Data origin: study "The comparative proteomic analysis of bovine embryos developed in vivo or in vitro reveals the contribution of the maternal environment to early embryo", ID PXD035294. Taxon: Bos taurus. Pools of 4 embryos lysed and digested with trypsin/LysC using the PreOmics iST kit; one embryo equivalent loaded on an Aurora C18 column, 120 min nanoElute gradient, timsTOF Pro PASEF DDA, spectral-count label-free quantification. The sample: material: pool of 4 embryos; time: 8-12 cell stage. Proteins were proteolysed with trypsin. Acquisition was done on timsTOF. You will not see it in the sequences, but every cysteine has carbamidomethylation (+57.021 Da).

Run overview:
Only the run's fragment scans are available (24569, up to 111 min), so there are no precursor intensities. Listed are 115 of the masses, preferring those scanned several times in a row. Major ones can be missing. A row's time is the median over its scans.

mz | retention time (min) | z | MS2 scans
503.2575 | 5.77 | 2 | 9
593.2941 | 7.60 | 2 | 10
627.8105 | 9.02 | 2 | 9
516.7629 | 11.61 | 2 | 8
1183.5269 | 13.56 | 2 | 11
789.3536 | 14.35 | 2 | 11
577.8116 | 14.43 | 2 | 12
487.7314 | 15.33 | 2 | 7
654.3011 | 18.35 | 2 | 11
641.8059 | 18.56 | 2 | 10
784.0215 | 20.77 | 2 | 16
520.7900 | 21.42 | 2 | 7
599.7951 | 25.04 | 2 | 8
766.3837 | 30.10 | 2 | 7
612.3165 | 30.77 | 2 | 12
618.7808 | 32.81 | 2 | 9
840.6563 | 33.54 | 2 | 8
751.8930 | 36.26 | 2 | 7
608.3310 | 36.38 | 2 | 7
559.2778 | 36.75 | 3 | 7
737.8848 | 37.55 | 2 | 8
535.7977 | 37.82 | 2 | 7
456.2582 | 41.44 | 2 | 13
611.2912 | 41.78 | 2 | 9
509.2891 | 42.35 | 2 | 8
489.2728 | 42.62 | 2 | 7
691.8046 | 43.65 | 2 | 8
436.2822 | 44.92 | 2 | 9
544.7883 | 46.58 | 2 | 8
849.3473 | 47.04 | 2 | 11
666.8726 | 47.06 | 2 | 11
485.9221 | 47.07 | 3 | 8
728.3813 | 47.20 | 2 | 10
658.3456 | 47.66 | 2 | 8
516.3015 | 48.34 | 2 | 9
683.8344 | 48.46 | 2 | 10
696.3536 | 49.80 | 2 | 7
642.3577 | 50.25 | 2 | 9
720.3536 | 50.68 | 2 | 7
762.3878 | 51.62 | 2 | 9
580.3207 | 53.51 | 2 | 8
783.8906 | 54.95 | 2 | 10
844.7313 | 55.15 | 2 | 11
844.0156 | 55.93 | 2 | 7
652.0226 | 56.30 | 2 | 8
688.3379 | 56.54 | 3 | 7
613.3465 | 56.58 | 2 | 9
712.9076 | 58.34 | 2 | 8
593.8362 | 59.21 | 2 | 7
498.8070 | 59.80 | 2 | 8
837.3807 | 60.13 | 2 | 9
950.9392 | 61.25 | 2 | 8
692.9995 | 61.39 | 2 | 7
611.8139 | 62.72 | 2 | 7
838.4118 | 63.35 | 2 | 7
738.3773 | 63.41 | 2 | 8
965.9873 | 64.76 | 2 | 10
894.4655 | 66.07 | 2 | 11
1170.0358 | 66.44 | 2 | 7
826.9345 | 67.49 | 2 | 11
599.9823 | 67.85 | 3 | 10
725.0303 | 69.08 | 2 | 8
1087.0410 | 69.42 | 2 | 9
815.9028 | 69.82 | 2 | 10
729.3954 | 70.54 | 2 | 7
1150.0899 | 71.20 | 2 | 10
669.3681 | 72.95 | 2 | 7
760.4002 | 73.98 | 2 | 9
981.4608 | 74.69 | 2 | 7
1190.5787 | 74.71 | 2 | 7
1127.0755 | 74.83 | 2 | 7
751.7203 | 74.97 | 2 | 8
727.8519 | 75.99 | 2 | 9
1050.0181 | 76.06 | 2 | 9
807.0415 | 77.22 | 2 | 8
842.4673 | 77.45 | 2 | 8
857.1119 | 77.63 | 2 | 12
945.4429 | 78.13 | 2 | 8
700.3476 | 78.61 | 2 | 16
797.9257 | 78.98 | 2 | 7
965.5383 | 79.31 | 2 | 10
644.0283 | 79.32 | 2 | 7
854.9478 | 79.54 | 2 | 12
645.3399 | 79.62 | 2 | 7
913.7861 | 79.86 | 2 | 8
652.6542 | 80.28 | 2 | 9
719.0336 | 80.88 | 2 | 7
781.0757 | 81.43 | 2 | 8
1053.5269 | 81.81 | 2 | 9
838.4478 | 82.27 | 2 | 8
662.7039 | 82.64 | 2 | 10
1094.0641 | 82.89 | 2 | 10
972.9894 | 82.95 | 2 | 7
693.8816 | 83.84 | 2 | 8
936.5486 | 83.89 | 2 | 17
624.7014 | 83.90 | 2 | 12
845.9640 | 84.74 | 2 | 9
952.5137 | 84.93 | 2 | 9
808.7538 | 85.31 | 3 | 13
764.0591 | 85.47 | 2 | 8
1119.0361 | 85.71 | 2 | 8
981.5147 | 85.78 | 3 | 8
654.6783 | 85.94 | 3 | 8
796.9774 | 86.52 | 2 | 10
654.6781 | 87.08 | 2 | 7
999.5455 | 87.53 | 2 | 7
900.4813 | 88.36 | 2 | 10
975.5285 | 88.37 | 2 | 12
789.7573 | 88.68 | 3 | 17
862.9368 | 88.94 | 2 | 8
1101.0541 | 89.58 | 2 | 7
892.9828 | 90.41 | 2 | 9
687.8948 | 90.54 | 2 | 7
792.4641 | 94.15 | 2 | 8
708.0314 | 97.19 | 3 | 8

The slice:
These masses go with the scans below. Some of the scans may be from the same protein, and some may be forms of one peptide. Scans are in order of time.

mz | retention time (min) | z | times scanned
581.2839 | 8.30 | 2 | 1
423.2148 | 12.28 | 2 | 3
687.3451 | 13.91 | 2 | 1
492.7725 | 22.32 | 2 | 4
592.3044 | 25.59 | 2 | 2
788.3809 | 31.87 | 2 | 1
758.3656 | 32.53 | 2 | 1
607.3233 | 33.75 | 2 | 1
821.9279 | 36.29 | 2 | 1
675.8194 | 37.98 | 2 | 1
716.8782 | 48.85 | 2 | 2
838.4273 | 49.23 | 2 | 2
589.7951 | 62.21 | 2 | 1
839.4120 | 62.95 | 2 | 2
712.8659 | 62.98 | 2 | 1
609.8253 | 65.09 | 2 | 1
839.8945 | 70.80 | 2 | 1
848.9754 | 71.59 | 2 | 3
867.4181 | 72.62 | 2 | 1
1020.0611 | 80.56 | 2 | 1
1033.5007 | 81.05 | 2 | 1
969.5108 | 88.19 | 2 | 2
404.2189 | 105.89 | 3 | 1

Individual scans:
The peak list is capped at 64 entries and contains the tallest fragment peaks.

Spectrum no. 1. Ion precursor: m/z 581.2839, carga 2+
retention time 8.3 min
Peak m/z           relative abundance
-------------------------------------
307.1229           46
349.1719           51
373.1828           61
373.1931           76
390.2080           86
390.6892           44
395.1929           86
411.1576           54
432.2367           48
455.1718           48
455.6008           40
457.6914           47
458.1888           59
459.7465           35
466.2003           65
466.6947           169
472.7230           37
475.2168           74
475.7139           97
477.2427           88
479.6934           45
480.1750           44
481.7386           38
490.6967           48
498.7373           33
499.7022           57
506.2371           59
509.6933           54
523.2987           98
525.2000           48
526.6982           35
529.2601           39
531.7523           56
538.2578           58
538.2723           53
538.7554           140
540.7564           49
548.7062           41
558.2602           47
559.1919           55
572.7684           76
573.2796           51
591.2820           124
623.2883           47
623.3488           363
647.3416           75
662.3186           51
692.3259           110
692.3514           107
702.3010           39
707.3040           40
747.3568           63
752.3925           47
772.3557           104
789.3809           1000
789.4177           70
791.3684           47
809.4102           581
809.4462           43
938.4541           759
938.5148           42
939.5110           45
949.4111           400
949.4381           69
Peptide matches:
* VLCPTNSSQR | high, 99%
From: Aurora kinase A (AURKA, Q2TA06)
Peak annotations:
- 373.1828: y3-NH3
- 373.1931: b3
- 390.2080: y3
- 395.1929: y7²⁺
- 466.2003: y8-H2O²⁺
- 466.6947: y8-NH3²⁺
- 475.2168: y8²⁺
- 477.2427: y4
- 531.7523: y9²⁺
- 572.7684: precursor-NH3²⁺
- 573.2796: y5-H2O
- 591.2820: y5
- 692.3259: y6
- 772.3557: b7
- 789.3809: y7
- 949.4111: y8
Probable co-eluting peptide: SHEGETAYIR, charge 2, m/z 581.78; its peaks: b4 411.1576, y5 623.3488, y6 752.3925, y7 809.4102, y8 938.4541

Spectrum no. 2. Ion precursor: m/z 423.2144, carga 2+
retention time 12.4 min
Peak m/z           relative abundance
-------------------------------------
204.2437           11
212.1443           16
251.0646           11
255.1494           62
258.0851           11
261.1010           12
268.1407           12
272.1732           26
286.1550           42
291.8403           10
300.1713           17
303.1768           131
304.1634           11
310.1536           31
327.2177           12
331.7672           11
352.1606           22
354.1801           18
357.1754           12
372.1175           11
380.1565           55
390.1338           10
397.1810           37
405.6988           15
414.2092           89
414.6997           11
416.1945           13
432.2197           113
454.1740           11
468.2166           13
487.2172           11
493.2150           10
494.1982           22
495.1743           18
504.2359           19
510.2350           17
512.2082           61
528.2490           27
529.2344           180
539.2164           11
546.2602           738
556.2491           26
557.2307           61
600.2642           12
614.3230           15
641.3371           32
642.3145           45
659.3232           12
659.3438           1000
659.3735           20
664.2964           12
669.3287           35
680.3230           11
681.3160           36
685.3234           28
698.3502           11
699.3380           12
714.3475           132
Peptide matches:
* WLGGAGER | very low, 30%
Peak annotations:
- 272.1732: a2
- 286.1550: y2-H2O
- 300.1713: b2
- 304.1634: y2
- 414.2092: b4
- 414.6997: precursor-NH3²⁺
- 432.2197: y4
- 528.2490: y6-H2O
- 529.2344: y6-NH3
- 546.2602: y6
- 641.3371: y7-H2O
- 642.3145: y7-NH3
- 659.3438: y7

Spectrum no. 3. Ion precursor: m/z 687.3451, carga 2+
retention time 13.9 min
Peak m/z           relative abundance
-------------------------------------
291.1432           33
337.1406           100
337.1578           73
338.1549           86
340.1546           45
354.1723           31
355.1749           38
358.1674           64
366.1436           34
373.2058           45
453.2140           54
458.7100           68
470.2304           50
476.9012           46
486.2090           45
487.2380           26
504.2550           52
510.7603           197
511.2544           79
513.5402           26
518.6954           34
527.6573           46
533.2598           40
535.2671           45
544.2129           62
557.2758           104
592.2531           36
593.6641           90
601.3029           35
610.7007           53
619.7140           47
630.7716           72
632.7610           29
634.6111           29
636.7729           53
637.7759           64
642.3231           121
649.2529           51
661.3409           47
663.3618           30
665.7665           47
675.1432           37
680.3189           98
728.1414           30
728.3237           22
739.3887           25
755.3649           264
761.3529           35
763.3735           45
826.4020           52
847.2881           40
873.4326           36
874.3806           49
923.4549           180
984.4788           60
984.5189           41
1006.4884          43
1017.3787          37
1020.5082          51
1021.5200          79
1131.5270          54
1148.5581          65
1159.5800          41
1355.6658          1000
Peptide matches:
* QPQPPAPGNNPEK | high, 99%
From: Aurora kinase A (AURKA, Q2TA06)
Peak annotations:
- 354.1723: b3
- 373.2058: y3
- 470.2304: y4-NH3
- 510.7603: y10²⁺
- 755.3649: y7
- 826.4020: y8
- 923.4549: y9
- 1020.5082: y10
- 1131.5270: y11-NH3
- 1148.5581: y11

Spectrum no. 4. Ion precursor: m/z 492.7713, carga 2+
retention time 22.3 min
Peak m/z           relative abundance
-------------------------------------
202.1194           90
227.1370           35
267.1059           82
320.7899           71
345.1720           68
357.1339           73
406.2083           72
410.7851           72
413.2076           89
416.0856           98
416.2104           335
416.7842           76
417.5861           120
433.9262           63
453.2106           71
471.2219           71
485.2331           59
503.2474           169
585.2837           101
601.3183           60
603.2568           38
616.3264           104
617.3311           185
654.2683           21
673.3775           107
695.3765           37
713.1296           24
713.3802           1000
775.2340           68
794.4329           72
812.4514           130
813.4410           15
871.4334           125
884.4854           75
Peptide matches:
* TAVPLSDGPK | high, 99%
From: Aurora kinase A (AURKA, Q2TA06)
Peak annotations:
- 227.1370: y2-NH3
- 416.2104: y4
- 485.2331: y5-H2O
- 503.2474: y5
- 616.3264: y6
- 695.3765: y7-H2O
- 713.3802: y7
- 794.4329: y8-H2O
- 812.4514: y8

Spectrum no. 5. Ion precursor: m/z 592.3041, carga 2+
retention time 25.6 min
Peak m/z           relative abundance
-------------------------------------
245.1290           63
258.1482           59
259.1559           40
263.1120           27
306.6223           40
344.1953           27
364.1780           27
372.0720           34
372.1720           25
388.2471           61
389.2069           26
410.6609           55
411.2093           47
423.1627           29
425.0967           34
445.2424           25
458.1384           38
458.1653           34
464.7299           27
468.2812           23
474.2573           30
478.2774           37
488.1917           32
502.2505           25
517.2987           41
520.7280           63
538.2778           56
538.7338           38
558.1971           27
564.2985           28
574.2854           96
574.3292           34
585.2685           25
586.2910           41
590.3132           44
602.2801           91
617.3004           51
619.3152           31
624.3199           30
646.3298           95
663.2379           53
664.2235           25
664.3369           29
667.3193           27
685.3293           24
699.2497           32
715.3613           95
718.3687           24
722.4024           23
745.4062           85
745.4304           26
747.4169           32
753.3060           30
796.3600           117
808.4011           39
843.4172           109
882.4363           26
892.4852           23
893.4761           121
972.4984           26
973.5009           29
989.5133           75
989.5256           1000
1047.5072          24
Peptide matches:
* GHPFVEELQK | high, 99%
From: Corrinoid adenosyltransferase MMAB (MMAB, Q58D49)
Peak annotations:
- 245.1290: int PF
- 258.1482: y2-NH3
- 344.1953: int PFV
- 517.2987: y4
- 538.2778: b5
- 602.2801: int PFVEE
- 646.3298: y5
- 667.3193: b6
- 715.3613: int PFVEEL
- 745.4062: y6
- 796.3600: b7
- 892.4852: y7
- 972.4984: y8-NH3
- 973.5009: y8-NH3 isotope
- 989.5256: y8

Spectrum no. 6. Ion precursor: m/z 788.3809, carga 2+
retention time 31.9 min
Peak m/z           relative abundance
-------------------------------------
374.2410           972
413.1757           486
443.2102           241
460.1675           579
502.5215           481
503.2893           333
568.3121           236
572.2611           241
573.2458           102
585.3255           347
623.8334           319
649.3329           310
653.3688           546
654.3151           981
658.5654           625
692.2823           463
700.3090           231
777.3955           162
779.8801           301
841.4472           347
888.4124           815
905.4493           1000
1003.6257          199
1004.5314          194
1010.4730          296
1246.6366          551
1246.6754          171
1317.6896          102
Peptide matches:
* EEAELVQQM(+15.99)GANIK | high, 99%
From: Transmembrane protein 120B (TMEM120B, A6QPF8)
Peak annotations:
- 374.2410: y3
- 572.2611: b5
- 623.8334: y11²⁺
- 649.3329: y6
- 777.3955: y7
- 779.8801: precursor-NH3²⁺
- 888.4124: y8-NH3
- 905.4493: y8
- 1004.5314: y9
- 1246.6366: y11
- 1317.6896: y12

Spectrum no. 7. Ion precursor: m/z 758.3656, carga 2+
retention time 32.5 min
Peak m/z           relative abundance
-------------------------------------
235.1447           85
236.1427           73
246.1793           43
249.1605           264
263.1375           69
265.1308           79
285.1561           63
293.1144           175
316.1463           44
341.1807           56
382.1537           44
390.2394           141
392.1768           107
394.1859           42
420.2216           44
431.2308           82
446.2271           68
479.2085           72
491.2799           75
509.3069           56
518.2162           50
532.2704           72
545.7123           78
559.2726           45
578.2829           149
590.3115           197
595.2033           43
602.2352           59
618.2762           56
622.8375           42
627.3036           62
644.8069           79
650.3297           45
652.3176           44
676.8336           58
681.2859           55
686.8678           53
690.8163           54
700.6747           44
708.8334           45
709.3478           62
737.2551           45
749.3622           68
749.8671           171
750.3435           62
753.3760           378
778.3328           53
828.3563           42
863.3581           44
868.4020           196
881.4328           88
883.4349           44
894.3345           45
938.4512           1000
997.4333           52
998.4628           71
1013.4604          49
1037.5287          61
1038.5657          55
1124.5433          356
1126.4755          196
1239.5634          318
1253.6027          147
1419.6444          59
Peptide matches:
* VYESVGQYGGETVK | high, 99%
From: Protein PALS1 (PALS1, A0A3Q1LY00)
Peak annotations:
- 235.1447: a2
- 246.1793: y2
- 263.1375: b2
- 285.1561: int VGQ
- 293.1144: int YE
- 316.1463: int ESV
- 392.1768: b3
- 479.2085: b4
- 578.2829: b5
- 590.3115: y6
- 627.3036: y12²⁺
- 708.8334: y13²⁺
- 749.3622: precursor-H2O²⁺
- 749.8671: precursor-NH3²⁺
- 753.3760: y7
- 881.4328: y8
- 938.4512: y9
- 1037.5287: y10
- 1124.5433: y11
- 1253.6027: y12

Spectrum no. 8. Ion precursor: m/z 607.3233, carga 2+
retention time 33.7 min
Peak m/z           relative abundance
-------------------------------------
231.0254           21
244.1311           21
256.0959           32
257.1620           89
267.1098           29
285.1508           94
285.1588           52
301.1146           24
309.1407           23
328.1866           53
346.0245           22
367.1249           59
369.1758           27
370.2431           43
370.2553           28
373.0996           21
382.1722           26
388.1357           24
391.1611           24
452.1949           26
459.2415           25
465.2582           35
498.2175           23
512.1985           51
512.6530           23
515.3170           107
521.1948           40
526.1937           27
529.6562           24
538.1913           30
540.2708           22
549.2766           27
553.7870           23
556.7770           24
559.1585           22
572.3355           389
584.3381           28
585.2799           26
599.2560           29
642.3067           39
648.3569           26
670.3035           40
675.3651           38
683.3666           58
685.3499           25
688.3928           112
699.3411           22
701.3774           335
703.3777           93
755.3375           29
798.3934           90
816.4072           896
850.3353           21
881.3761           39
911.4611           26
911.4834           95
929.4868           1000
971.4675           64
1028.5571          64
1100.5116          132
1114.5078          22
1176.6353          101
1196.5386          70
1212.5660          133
Peptide matches:
* GGAVIDEGPTGIK | high, 99%
From: Solute carrier family 16 member 3 (SLC16A3, F1MXZ2)
Peak annotations:
- 257.1620: a4
- 285.1588: b4
- 328.1866: int VID
- 465.2582: y9²⁺
- 515.3170: y5
- 572.3355: y6
- 642.3067: b7
- 683.3666: y7-H2O
- 699.3411: b8
- 701.3774: y7
- 798.3934: y8-H2O
- 816.4072: y8
- 911.4834: y9-H2O
- 929.4868: y9
- 1028.5571: y10

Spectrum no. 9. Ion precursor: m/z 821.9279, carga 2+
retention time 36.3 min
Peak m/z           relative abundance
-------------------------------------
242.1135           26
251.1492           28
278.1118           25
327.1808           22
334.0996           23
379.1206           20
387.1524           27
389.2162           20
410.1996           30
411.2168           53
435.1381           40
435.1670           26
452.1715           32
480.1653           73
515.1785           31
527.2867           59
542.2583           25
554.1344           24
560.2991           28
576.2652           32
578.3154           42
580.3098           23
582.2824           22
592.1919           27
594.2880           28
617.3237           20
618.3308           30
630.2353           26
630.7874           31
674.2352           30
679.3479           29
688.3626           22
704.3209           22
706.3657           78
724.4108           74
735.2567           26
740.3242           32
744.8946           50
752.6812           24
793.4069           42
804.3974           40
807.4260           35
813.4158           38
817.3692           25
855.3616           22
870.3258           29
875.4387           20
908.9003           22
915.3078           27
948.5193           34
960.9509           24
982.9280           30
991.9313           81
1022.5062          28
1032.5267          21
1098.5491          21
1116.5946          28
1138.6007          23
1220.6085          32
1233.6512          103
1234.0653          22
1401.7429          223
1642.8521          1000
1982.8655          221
Peptide matches:
* GPSPAPSTQPPVPSAPR | fairly high, 90%
From: Cyclin-G1 (CCNI2, E1BC90)
Peak annotations:
- 242.1135: b3
- 410.1996: b5
- 527.2867: y5
- 560.2991: y11-NH3²⁺
- 576.2652: b7-H2O
- 582.2824: int PAPSTQ
- 594.2880: b7
- 617.3237: y12²⁺
- 744.8946: y15²⁺
- 793.4069: y16²⁺
- 813.4158: precursor-NH3²⁺
- 948.5193: y9
- 1032.5267: y10-NH3
- 1098.5491: b12-H2O
- 1233.6512: y12
- 1401.7429: y14
- 1642.8521: precursor

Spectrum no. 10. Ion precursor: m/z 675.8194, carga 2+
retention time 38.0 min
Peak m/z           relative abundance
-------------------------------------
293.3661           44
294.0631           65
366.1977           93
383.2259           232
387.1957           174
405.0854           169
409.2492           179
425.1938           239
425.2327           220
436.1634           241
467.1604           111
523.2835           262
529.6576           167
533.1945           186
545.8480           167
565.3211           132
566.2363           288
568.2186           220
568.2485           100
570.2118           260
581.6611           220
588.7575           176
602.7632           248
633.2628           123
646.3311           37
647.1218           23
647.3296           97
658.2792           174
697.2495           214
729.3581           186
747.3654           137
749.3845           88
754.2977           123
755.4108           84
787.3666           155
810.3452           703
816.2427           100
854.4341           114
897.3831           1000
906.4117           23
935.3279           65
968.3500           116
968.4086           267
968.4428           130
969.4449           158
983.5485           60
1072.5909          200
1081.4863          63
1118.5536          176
Peptide matches:
* APTLASLENCM(+15.99)K | fairly high, 90%
From: Translocation protein SEC63 homolog (SEC63, A0AAA9TG38)
Peak annotations:
- 383.2259: b4
- 436.1634: y3-H2O
- 523.2835: b6-H2O
- 568.2186: y4
- 633.2628: y5-CH4SO
- 697.2495: y5
- 810.3452: y6
- 897.3831: y7
- 968.4086: y8
- 1081.4863: y9

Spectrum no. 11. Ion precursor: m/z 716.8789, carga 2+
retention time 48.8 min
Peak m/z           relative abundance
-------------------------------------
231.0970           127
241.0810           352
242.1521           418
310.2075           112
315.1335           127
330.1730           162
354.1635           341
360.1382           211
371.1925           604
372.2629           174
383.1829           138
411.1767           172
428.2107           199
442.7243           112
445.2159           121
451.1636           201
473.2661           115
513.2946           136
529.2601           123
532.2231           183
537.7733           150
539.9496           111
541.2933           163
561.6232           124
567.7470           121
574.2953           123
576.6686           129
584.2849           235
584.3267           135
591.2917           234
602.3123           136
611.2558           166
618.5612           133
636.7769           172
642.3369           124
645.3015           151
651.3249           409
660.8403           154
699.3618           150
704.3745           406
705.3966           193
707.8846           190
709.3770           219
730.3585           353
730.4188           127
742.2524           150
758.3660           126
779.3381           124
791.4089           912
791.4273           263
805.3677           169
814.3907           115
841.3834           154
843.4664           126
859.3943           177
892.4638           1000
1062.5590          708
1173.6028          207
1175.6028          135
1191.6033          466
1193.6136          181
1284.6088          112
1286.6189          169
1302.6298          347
Peptide matches:
* LQEGLTSIEEVSK | high, 99%
From: Plectin (PLEC, A0A3Q1MRS3)
Peak annotations:
- 242.1521: b2
- 354.1635: b3-NH3
- 371.1925: b3
- 411.1767: b4-NH3
- 428.2107: b4
- 541.2933: b5
- 591.2917: y5
- 642.3369: b6
- 651.3249: y12-H2O²⁺
- 704.3745: y6
- 707.8846: precursor-H2O²⁺
- 791.4089: y7
- 892.4638: y8
- 1062.5590: y10
- 1173.6028: y11-H2O
- 1191.6033: y11
- 1286.6189: b12
- 1302.6298: y12-NH3

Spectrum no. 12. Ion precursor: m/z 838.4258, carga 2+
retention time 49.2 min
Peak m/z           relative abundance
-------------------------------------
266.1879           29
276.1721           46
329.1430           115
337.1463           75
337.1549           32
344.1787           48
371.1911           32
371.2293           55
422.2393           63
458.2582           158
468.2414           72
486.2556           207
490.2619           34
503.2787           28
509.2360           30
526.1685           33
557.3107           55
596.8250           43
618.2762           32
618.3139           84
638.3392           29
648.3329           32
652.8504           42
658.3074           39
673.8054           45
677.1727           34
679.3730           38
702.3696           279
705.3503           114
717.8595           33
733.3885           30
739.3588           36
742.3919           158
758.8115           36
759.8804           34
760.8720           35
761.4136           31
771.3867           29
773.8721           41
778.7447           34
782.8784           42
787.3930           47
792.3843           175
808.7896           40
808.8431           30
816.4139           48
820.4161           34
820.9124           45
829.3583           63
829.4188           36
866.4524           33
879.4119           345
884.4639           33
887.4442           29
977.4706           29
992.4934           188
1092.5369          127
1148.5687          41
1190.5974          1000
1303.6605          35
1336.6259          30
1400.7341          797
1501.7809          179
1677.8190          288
Peptide matches:
* SSTPLPTISSSVENTR | high, 99%
From: Thymopoietin (TMPO, F1MCA8)
Peak annotations:
- 458.2582: a5
- 468.2414: b5-H2O
- 486.2556: b5
- 618.3139: y5
- 705.3503: y6
- 742.3919: y14-H2O²⁺
- 792.3843: y7
- 829.4188: precursor-H2O²⁺
- 866.4524: b9-H2O
- 879.4119: y8
- 884.4639: b9
- 992.4934: y9
- 1190.5974: y11
- 1303.6605: y12
- 1400.7341: y13
- 1501.7809: y14

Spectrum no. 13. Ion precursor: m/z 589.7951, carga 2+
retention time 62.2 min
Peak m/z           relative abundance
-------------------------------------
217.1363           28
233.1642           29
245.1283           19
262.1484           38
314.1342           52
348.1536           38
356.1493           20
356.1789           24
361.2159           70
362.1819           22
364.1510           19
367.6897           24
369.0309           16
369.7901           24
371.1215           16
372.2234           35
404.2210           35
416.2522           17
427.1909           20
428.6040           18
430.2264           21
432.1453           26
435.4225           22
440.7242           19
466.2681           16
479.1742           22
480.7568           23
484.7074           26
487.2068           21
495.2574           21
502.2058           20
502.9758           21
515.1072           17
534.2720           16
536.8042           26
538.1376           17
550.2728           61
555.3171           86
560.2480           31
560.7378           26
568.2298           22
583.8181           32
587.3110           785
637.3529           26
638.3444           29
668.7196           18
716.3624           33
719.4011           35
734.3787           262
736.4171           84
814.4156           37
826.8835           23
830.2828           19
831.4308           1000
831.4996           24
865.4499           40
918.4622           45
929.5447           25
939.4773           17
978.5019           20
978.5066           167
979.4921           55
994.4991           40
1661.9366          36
Peptide matches:
* EAFPFPEVSR | high, 99%
From: Complex I assembly factor ACAD9, mitochondrial (ACAD9, A0A3Q1MP25)
Peak annotations:
- 245.1283: int FP
- 262.1484: y2
- 348.1536: b3
- 361.2159: y3
- 367.6897: y6²⁺
- 427.1909: b4-H2O
- 587.3110: y5
- 716.3624: y6-H2O
- 734.3787: y6
- 814.4156: y7-NH3
- 831.4308: y7
- 978.5066: y8

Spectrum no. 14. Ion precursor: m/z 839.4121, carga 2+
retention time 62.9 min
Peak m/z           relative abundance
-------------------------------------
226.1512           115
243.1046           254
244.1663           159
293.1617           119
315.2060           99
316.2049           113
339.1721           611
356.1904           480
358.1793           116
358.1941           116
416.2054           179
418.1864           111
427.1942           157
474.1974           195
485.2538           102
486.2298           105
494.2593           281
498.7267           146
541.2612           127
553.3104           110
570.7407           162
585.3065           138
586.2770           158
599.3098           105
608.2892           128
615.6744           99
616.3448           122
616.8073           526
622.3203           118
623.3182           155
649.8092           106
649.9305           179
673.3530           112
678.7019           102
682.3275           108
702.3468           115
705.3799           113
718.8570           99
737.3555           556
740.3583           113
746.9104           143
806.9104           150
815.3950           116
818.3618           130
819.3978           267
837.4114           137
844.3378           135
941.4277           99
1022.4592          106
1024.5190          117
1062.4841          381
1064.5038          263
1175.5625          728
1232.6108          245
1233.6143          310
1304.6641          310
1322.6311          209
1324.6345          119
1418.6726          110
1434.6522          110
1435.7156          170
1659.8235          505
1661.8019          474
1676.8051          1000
Peptide matches:
* QNLFLNEDQFNAPK | high, 99%
From: Pantetheinase (VNN1, Q58CQ9)
Peak annotations:
- 243.1046: b2
- 244.1663: y2
- 315.2060: y3
- 339.1721: b3-NH3
- 356.1904: b3
- 485.2538: b4-H2O
- 486.2298: b4-NH3
- 599.3098: b5-NH3
- 616.3448: b5
- 819.3978: y7
- 1062.4841: y9
- 1175.5625: y10
- 1322.6311: y11
- 1418.6726: y12-NH3
- 1434.6522: b12
- 1435.7156: y12
Probable co-eluting peptide: SLDGAPIDAVDQSLM(+15.99)K, charge 2, m/z 838.41; its peaks: y4 494.2593, b6 541.2612, y5 622.3203, y11 1232.6108

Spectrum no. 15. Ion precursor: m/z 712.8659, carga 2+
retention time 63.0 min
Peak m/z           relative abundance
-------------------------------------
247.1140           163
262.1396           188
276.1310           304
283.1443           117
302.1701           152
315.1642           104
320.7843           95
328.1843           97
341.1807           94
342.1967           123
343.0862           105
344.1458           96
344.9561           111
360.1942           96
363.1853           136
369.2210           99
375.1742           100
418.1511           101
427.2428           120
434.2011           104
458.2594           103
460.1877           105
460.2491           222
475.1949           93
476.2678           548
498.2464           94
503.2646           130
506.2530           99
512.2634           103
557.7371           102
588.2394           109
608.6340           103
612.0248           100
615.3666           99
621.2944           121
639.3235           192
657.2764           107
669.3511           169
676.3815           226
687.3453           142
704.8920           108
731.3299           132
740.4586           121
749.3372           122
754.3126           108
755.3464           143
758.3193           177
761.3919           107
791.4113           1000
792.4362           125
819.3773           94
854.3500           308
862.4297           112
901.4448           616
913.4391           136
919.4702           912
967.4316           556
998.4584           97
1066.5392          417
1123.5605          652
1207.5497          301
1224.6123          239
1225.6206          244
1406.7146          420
Peptide matches:
* SLTGFQDSILTDK | high, 99%
From: Conserved oligomeric Golgi complex subunit 7 (COG7, A2VDR8)
Peak annotations:
- 262.1396: y2
- 276.1310: int FQ
- 302.1701: b3
- 341.1807: b4-H2O
- 363.1853: y3
- 434.2011: int TGFQ
- 458.2594: y4-H2O
- 476.2678: y4
- 506.2530: b5
- 669.3511: y12²⁺
- 676.3815: y6
- 731.3299: b7-H2O
- 749.3372: b7
- 791.4113: y7
- 901.4448: y8-H2O
- 919.4702: y8
- 1066.5392: y9
- 1123.5605: y10
- 1224.6123: y11
- 1225.6206: y11 isotope

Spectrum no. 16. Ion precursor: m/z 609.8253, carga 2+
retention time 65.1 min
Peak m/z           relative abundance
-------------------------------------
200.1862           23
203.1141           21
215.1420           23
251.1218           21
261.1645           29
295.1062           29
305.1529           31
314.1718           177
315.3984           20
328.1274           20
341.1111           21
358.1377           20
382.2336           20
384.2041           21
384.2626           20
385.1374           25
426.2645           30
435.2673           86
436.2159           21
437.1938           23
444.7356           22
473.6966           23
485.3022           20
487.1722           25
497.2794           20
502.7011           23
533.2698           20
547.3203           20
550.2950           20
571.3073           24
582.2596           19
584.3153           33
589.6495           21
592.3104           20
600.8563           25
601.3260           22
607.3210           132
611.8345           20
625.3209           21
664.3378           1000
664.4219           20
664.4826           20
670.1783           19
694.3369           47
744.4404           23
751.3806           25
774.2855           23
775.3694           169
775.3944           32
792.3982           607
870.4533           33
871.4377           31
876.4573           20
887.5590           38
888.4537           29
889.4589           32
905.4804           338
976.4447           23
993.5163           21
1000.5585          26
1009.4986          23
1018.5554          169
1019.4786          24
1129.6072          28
Peptide matches:
* AELLQGGDLFR | high, 99%
From: BCL2 interacting protein 1 (BNIP1, A0ABI0NZA1)
Peak annotations:
- 314.1718: b3
- 435.2673: y3
- 444.7356: y8-NH3²⁺
- 533.2698: y4-NH3
- 550.2950: y4
- 601.3260: precursor-NH3²⁺
- 607.3210: y5
- 664.3378: y6
- 775.3694: y7-NH3
- 792.3982: y7
- 888.4537: y8-NH3
- 889.4589: y8-NH3 isotope
- 905.4804: y8
- 1000.5585: y9-H2O
- 1018.5554: y9
- 1129.6072: y10-H2O

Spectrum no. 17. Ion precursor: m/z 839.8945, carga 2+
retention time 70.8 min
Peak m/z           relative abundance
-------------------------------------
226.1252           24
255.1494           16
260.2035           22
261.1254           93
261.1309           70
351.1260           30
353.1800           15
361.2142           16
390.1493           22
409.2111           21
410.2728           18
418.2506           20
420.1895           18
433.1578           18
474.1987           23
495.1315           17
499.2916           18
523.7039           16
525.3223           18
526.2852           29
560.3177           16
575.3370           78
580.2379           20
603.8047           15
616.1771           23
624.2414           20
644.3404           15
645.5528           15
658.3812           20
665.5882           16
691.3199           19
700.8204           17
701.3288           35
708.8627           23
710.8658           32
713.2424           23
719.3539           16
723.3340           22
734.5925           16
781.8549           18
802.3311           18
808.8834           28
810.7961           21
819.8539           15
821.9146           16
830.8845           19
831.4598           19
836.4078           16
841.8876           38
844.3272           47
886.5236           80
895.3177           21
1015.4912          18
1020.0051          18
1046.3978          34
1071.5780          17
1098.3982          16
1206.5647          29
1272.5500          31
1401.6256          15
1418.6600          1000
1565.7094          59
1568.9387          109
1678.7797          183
Peptide matches:
* LM(+15.99)PDCCTPISDLLK | fairly high, 90%
From: Cyclin-G1 (CCNI2, E1BC90)
Peak annotations:
- 261.1254: b2
- 526.2852: int PISDL
- 575.3370: y5
- 603.8047: y10²⁺
- 700.8204: y12-H2O²⁺
- 701.3288: y12-NH3²⁺
- 830.8845: precursor-H2O²⁺
- 886.5236: y8
- 1206.5647: y10
- 1401.6256: y12-NH3
- 1418.6600: y12
- 1565.7094: y13
- 1678.7797: precursor

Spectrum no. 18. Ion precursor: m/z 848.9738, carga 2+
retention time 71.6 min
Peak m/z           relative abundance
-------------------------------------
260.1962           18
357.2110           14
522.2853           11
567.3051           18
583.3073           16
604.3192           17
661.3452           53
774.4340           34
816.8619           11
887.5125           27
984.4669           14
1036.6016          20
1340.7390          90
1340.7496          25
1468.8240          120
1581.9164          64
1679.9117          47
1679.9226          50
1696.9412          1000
Peptide matches:
* DIKPENLLLGSAGELK | high, 99%
From: Aurora kinase A (AURKA, Q2TA06)
Peak annotations:
- 260.1962: y2
- 357.2110: b3
- 583.3073: b5
- 661.3452: y7
- 774.4340: y8
- 887.5125: y9
- 1036.6016: b9
- 1340.7390: y13
- 1468.8240: y14
- 1581.9164: y15
- 1696.9412: precursor

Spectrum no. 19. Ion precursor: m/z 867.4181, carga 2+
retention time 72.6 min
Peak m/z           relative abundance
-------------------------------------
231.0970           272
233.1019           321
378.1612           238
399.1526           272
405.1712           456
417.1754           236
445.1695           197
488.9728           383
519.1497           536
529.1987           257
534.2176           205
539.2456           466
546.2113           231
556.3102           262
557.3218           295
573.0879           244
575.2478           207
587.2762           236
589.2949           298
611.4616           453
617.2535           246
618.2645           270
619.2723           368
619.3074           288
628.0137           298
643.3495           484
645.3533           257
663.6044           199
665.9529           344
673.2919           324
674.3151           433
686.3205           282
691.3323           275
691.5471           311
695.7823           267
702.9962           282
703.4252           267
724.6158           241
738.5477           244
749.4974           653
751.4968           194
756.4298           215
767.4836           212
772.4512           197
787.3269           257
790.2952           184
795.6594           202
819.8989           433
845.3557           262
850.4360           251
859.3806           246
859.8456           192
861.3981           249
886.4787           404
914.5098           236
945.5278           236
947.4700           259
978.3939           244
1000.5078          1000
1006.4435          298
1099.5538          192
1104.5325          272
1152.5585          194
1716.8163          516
Peptide matches:
* TEFDAAVDELSLNPGR | fairly high, 90%
From: Hexokinase-2 (HK2, A0A3Q1LZ02)
Peak annotations:
- 231.0970: b2
- 378.1612: b3
- 546.2113: b5-H2O
- 556.3102: y5
- 617.2535: b6-H2O
- 643.3495: y6
- 756.4298: y7
- 978.3939: b9
- 1000.5078: y9
- 1099.5538: y10

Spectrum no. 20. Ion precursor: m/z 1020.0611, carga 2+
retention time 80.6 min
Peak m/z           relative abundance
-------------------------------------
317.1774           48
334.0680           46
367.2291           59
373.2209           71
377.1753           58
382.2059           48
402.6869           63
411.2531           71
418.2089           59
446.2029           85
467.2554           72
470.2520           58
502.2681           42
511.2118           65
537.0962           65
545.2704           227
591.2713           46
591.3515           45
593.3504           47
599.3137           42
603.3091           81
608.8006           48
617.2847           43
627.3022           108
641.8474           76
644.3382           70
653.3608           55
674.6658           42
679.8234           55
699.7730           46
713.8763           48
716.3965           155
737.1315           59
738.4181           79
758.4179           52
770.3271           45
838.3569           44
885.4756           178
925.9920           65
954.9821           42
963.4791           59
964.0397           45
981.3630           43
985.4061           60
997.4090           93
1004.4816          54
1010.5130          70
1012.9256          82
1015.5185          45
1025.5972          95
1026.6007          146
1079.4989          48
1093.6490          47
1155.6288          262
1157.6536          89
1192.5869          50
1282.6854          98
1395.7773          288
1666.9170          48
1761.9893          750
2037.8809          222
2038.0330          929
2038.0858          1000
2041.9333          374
Peptide matches:
* NYPAVVIQEPLVLTEPTR | high, 99%
From: Dimethylglycine dehydrogenase (DMGDH, F1MDJ6)
Peak annotations:
- 373.2209: y3
- 418.2089: a4
- 446.2029: b4
- 502.2681: y4
- 545.2704: b5
- 603.3091: y5
- 627.3022: b6-NH3
- 641.8474: y11²⁺
- 644.3382: b6
- 716.3965: y6
- 885.4756: b8
- 1025.5972: y9
- 1282.6854: y11
- 1395.7773: y12
- 1666.9170: b15
- 1761.9893: y16

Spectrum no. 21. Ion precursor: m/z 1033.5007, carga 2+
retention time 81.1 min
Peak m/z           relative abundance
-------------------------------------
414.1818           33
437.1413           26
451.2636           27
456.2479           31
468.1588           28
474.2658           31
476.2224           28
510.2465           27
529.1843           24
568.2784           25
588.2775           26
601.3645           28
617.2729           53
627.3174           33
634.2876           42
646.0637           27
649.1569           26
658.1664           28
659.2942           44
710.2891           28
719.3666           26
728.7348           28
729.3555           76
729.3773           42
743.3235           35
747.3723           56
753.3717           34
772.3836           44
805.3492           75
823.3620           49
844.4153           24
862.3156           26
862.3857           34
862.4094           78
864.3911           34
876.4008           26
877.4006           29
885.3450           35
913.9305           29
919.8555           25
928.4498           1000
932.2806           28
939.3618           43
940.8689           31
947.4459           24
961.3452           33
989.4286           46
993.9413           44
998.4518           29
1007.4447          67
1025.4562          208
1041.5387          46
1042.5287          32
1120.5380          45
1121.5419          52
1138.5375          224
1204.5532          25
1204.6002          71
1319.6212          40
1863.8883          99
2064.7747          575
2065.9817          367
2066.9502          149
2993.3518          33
Peptide matches:
* TTLCGTLDYLPPEMIEGR | fairly high, 90%
From: Aurora kinase A (AURKA, Q2TA06)
Peak annotations:
- 456.2479: y4-H2O
- 474.2658: y4
- 476.2224: b4
- 568.2784: int PPEMI
- 588.2775: y5-NH3
- 634.2876: b6
- 729.3555: b7-H2O
- 747.3723: b7
- 862.3857: b8
- 928.4498: y8
- 1007.4447: b9-H2O
- 1025.4562: b9
- 1041.5387: y9
- 1120.5380: b10-H2O
- 1121.5419: b10-H2O isotope
- 1138.5375: b10
- 1204.6002: y10
- 1319.6212: y11
- 1863.8883: y16
- 2065.9817: precursor

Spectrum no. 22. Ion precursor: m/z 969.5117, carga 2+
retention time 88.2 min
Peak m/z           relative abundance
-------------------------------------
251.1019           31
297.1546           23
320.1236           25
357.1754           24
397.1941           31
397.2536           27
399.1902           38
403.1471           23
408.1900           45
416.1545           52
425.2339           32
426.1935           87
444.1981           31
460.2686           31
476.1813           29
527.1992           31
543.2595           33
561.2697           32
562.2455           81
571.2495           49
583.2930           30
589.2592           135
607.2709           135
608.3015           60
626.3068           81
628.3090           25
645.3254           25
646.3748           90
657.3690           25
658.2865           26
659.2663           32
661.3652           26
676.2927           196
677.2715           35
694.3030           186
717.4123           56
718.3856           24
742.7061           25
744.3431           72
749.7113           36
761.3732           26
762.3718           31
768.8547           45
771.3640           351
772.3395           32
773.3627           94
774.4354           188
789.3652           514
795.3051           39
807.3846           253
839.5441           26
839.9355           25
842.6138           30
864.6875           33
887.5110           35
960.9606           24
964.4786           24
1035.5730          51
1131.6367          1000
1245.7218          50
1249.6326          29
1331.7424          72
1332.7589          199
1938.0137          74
Peptide matches:
* ELNSYSIPFLGADVSVVK | fairly high, 90%
From: Saccharopine dehydrogenase-like oxidoreductase (SCCPDH, Q3T067)
Peak annotations:
- 251.1019: int SY
- 357.1754: b3
- 426.1935: b4-H2O
- 589.2592: b5-H2O
- 607.2709: b5
- 646.3748: y6
- 657.3690: y13-H2O²⁺
- 676.2927: b6-H2O
- 677.2715: b6-NH3
- 694.3030: b6
- 717.4123: y7
- 774.4354: y8
- 807.3846: b7
- 839.9355: y16-NH3²⁺
- 887.5110: y9
- 1131.6367: y11
- 1331.7424: y13
- 1938.0137: precursor

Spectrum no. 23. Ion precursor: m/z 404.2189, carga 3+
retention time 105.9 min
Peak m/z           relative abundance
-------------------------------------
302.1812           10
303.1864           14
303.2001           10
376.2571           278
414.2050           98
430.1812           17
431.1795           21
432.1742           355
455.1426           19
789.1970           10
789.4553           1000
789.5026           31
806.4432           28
Peptide matches: none found

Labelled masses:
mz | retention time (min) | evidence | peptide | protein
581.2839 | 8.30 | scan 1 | VLCPTNSSQR | AURKA
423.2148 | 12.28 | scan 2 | WLGGAGER (only a guess) | -
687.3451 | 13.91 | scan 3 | QPQPPAPGNNPEK | AURKA
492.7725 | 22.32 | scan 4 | TAVPLSDGPK | AURKA
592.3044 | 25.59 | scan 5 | GHPFVEELQK | MMAB
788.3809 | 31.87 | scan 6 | EEAELVQQM(+15.99)GANIK | TMEM120B
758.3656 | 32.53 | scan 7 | VYESVGQYGGETVK | PALS1
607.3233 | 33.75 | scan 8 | GGAVIDEGPTGIK | SLC16A3
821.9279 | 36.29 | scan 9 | GPSPAPSTQPPVPSAPR | CCNI2
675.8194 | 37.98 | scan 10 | APTLASLENCM(+15.99)K | SEC63
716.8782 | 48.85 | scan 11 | LQEGLTSIEEVSK | PLEC
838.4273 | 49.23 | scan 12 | SSTPLPTISSSVENTR | TMPO
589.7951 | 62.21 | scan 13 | EAFPFPEVSR | ACAD9
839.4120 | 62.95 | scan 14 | QNLFLNEDQFNAPK | VNN1
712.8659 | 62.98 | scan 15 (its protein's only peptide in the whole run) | SLTGFQDSILTDK | COG7 (rests on one peptide)
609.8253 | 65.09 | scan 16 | AELLQGGDLFR | BNIP1
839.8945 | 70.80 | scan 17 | LM(+15.99)PDCCTPISDLLK | CCNI2
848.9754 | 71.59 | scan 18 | DIKPENLLLGSAGELK | AURKA
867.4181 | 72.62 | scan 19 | TEFDAAVDELSLNPGR | HK2
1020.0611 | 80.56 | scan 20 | NYPAVVIQEPLVLTEPTR | DMGDH
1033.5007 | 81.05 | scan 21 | TTLCGTLDYLPPEMIEGR | AURKA
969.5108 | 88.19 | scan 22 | ELNSYSIPFLGADVSVVK | SCCPDH
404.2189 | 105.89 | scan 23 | no label | -

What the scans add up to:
- Scans 1, 3, 4, 18 and 21: 5 peptides of Aurora kinase A (AURKA, Q2TA06). These scans cover residues 14-23, 47-56, 100-112, 256-271 and 287-304 of its 402 residues.
- Scans 9 and 17: 2 peptides of Cyclin-G1 (CCNI2, E1BC90). These scans cover residues 96-112 and 325-338 of its 361 residues.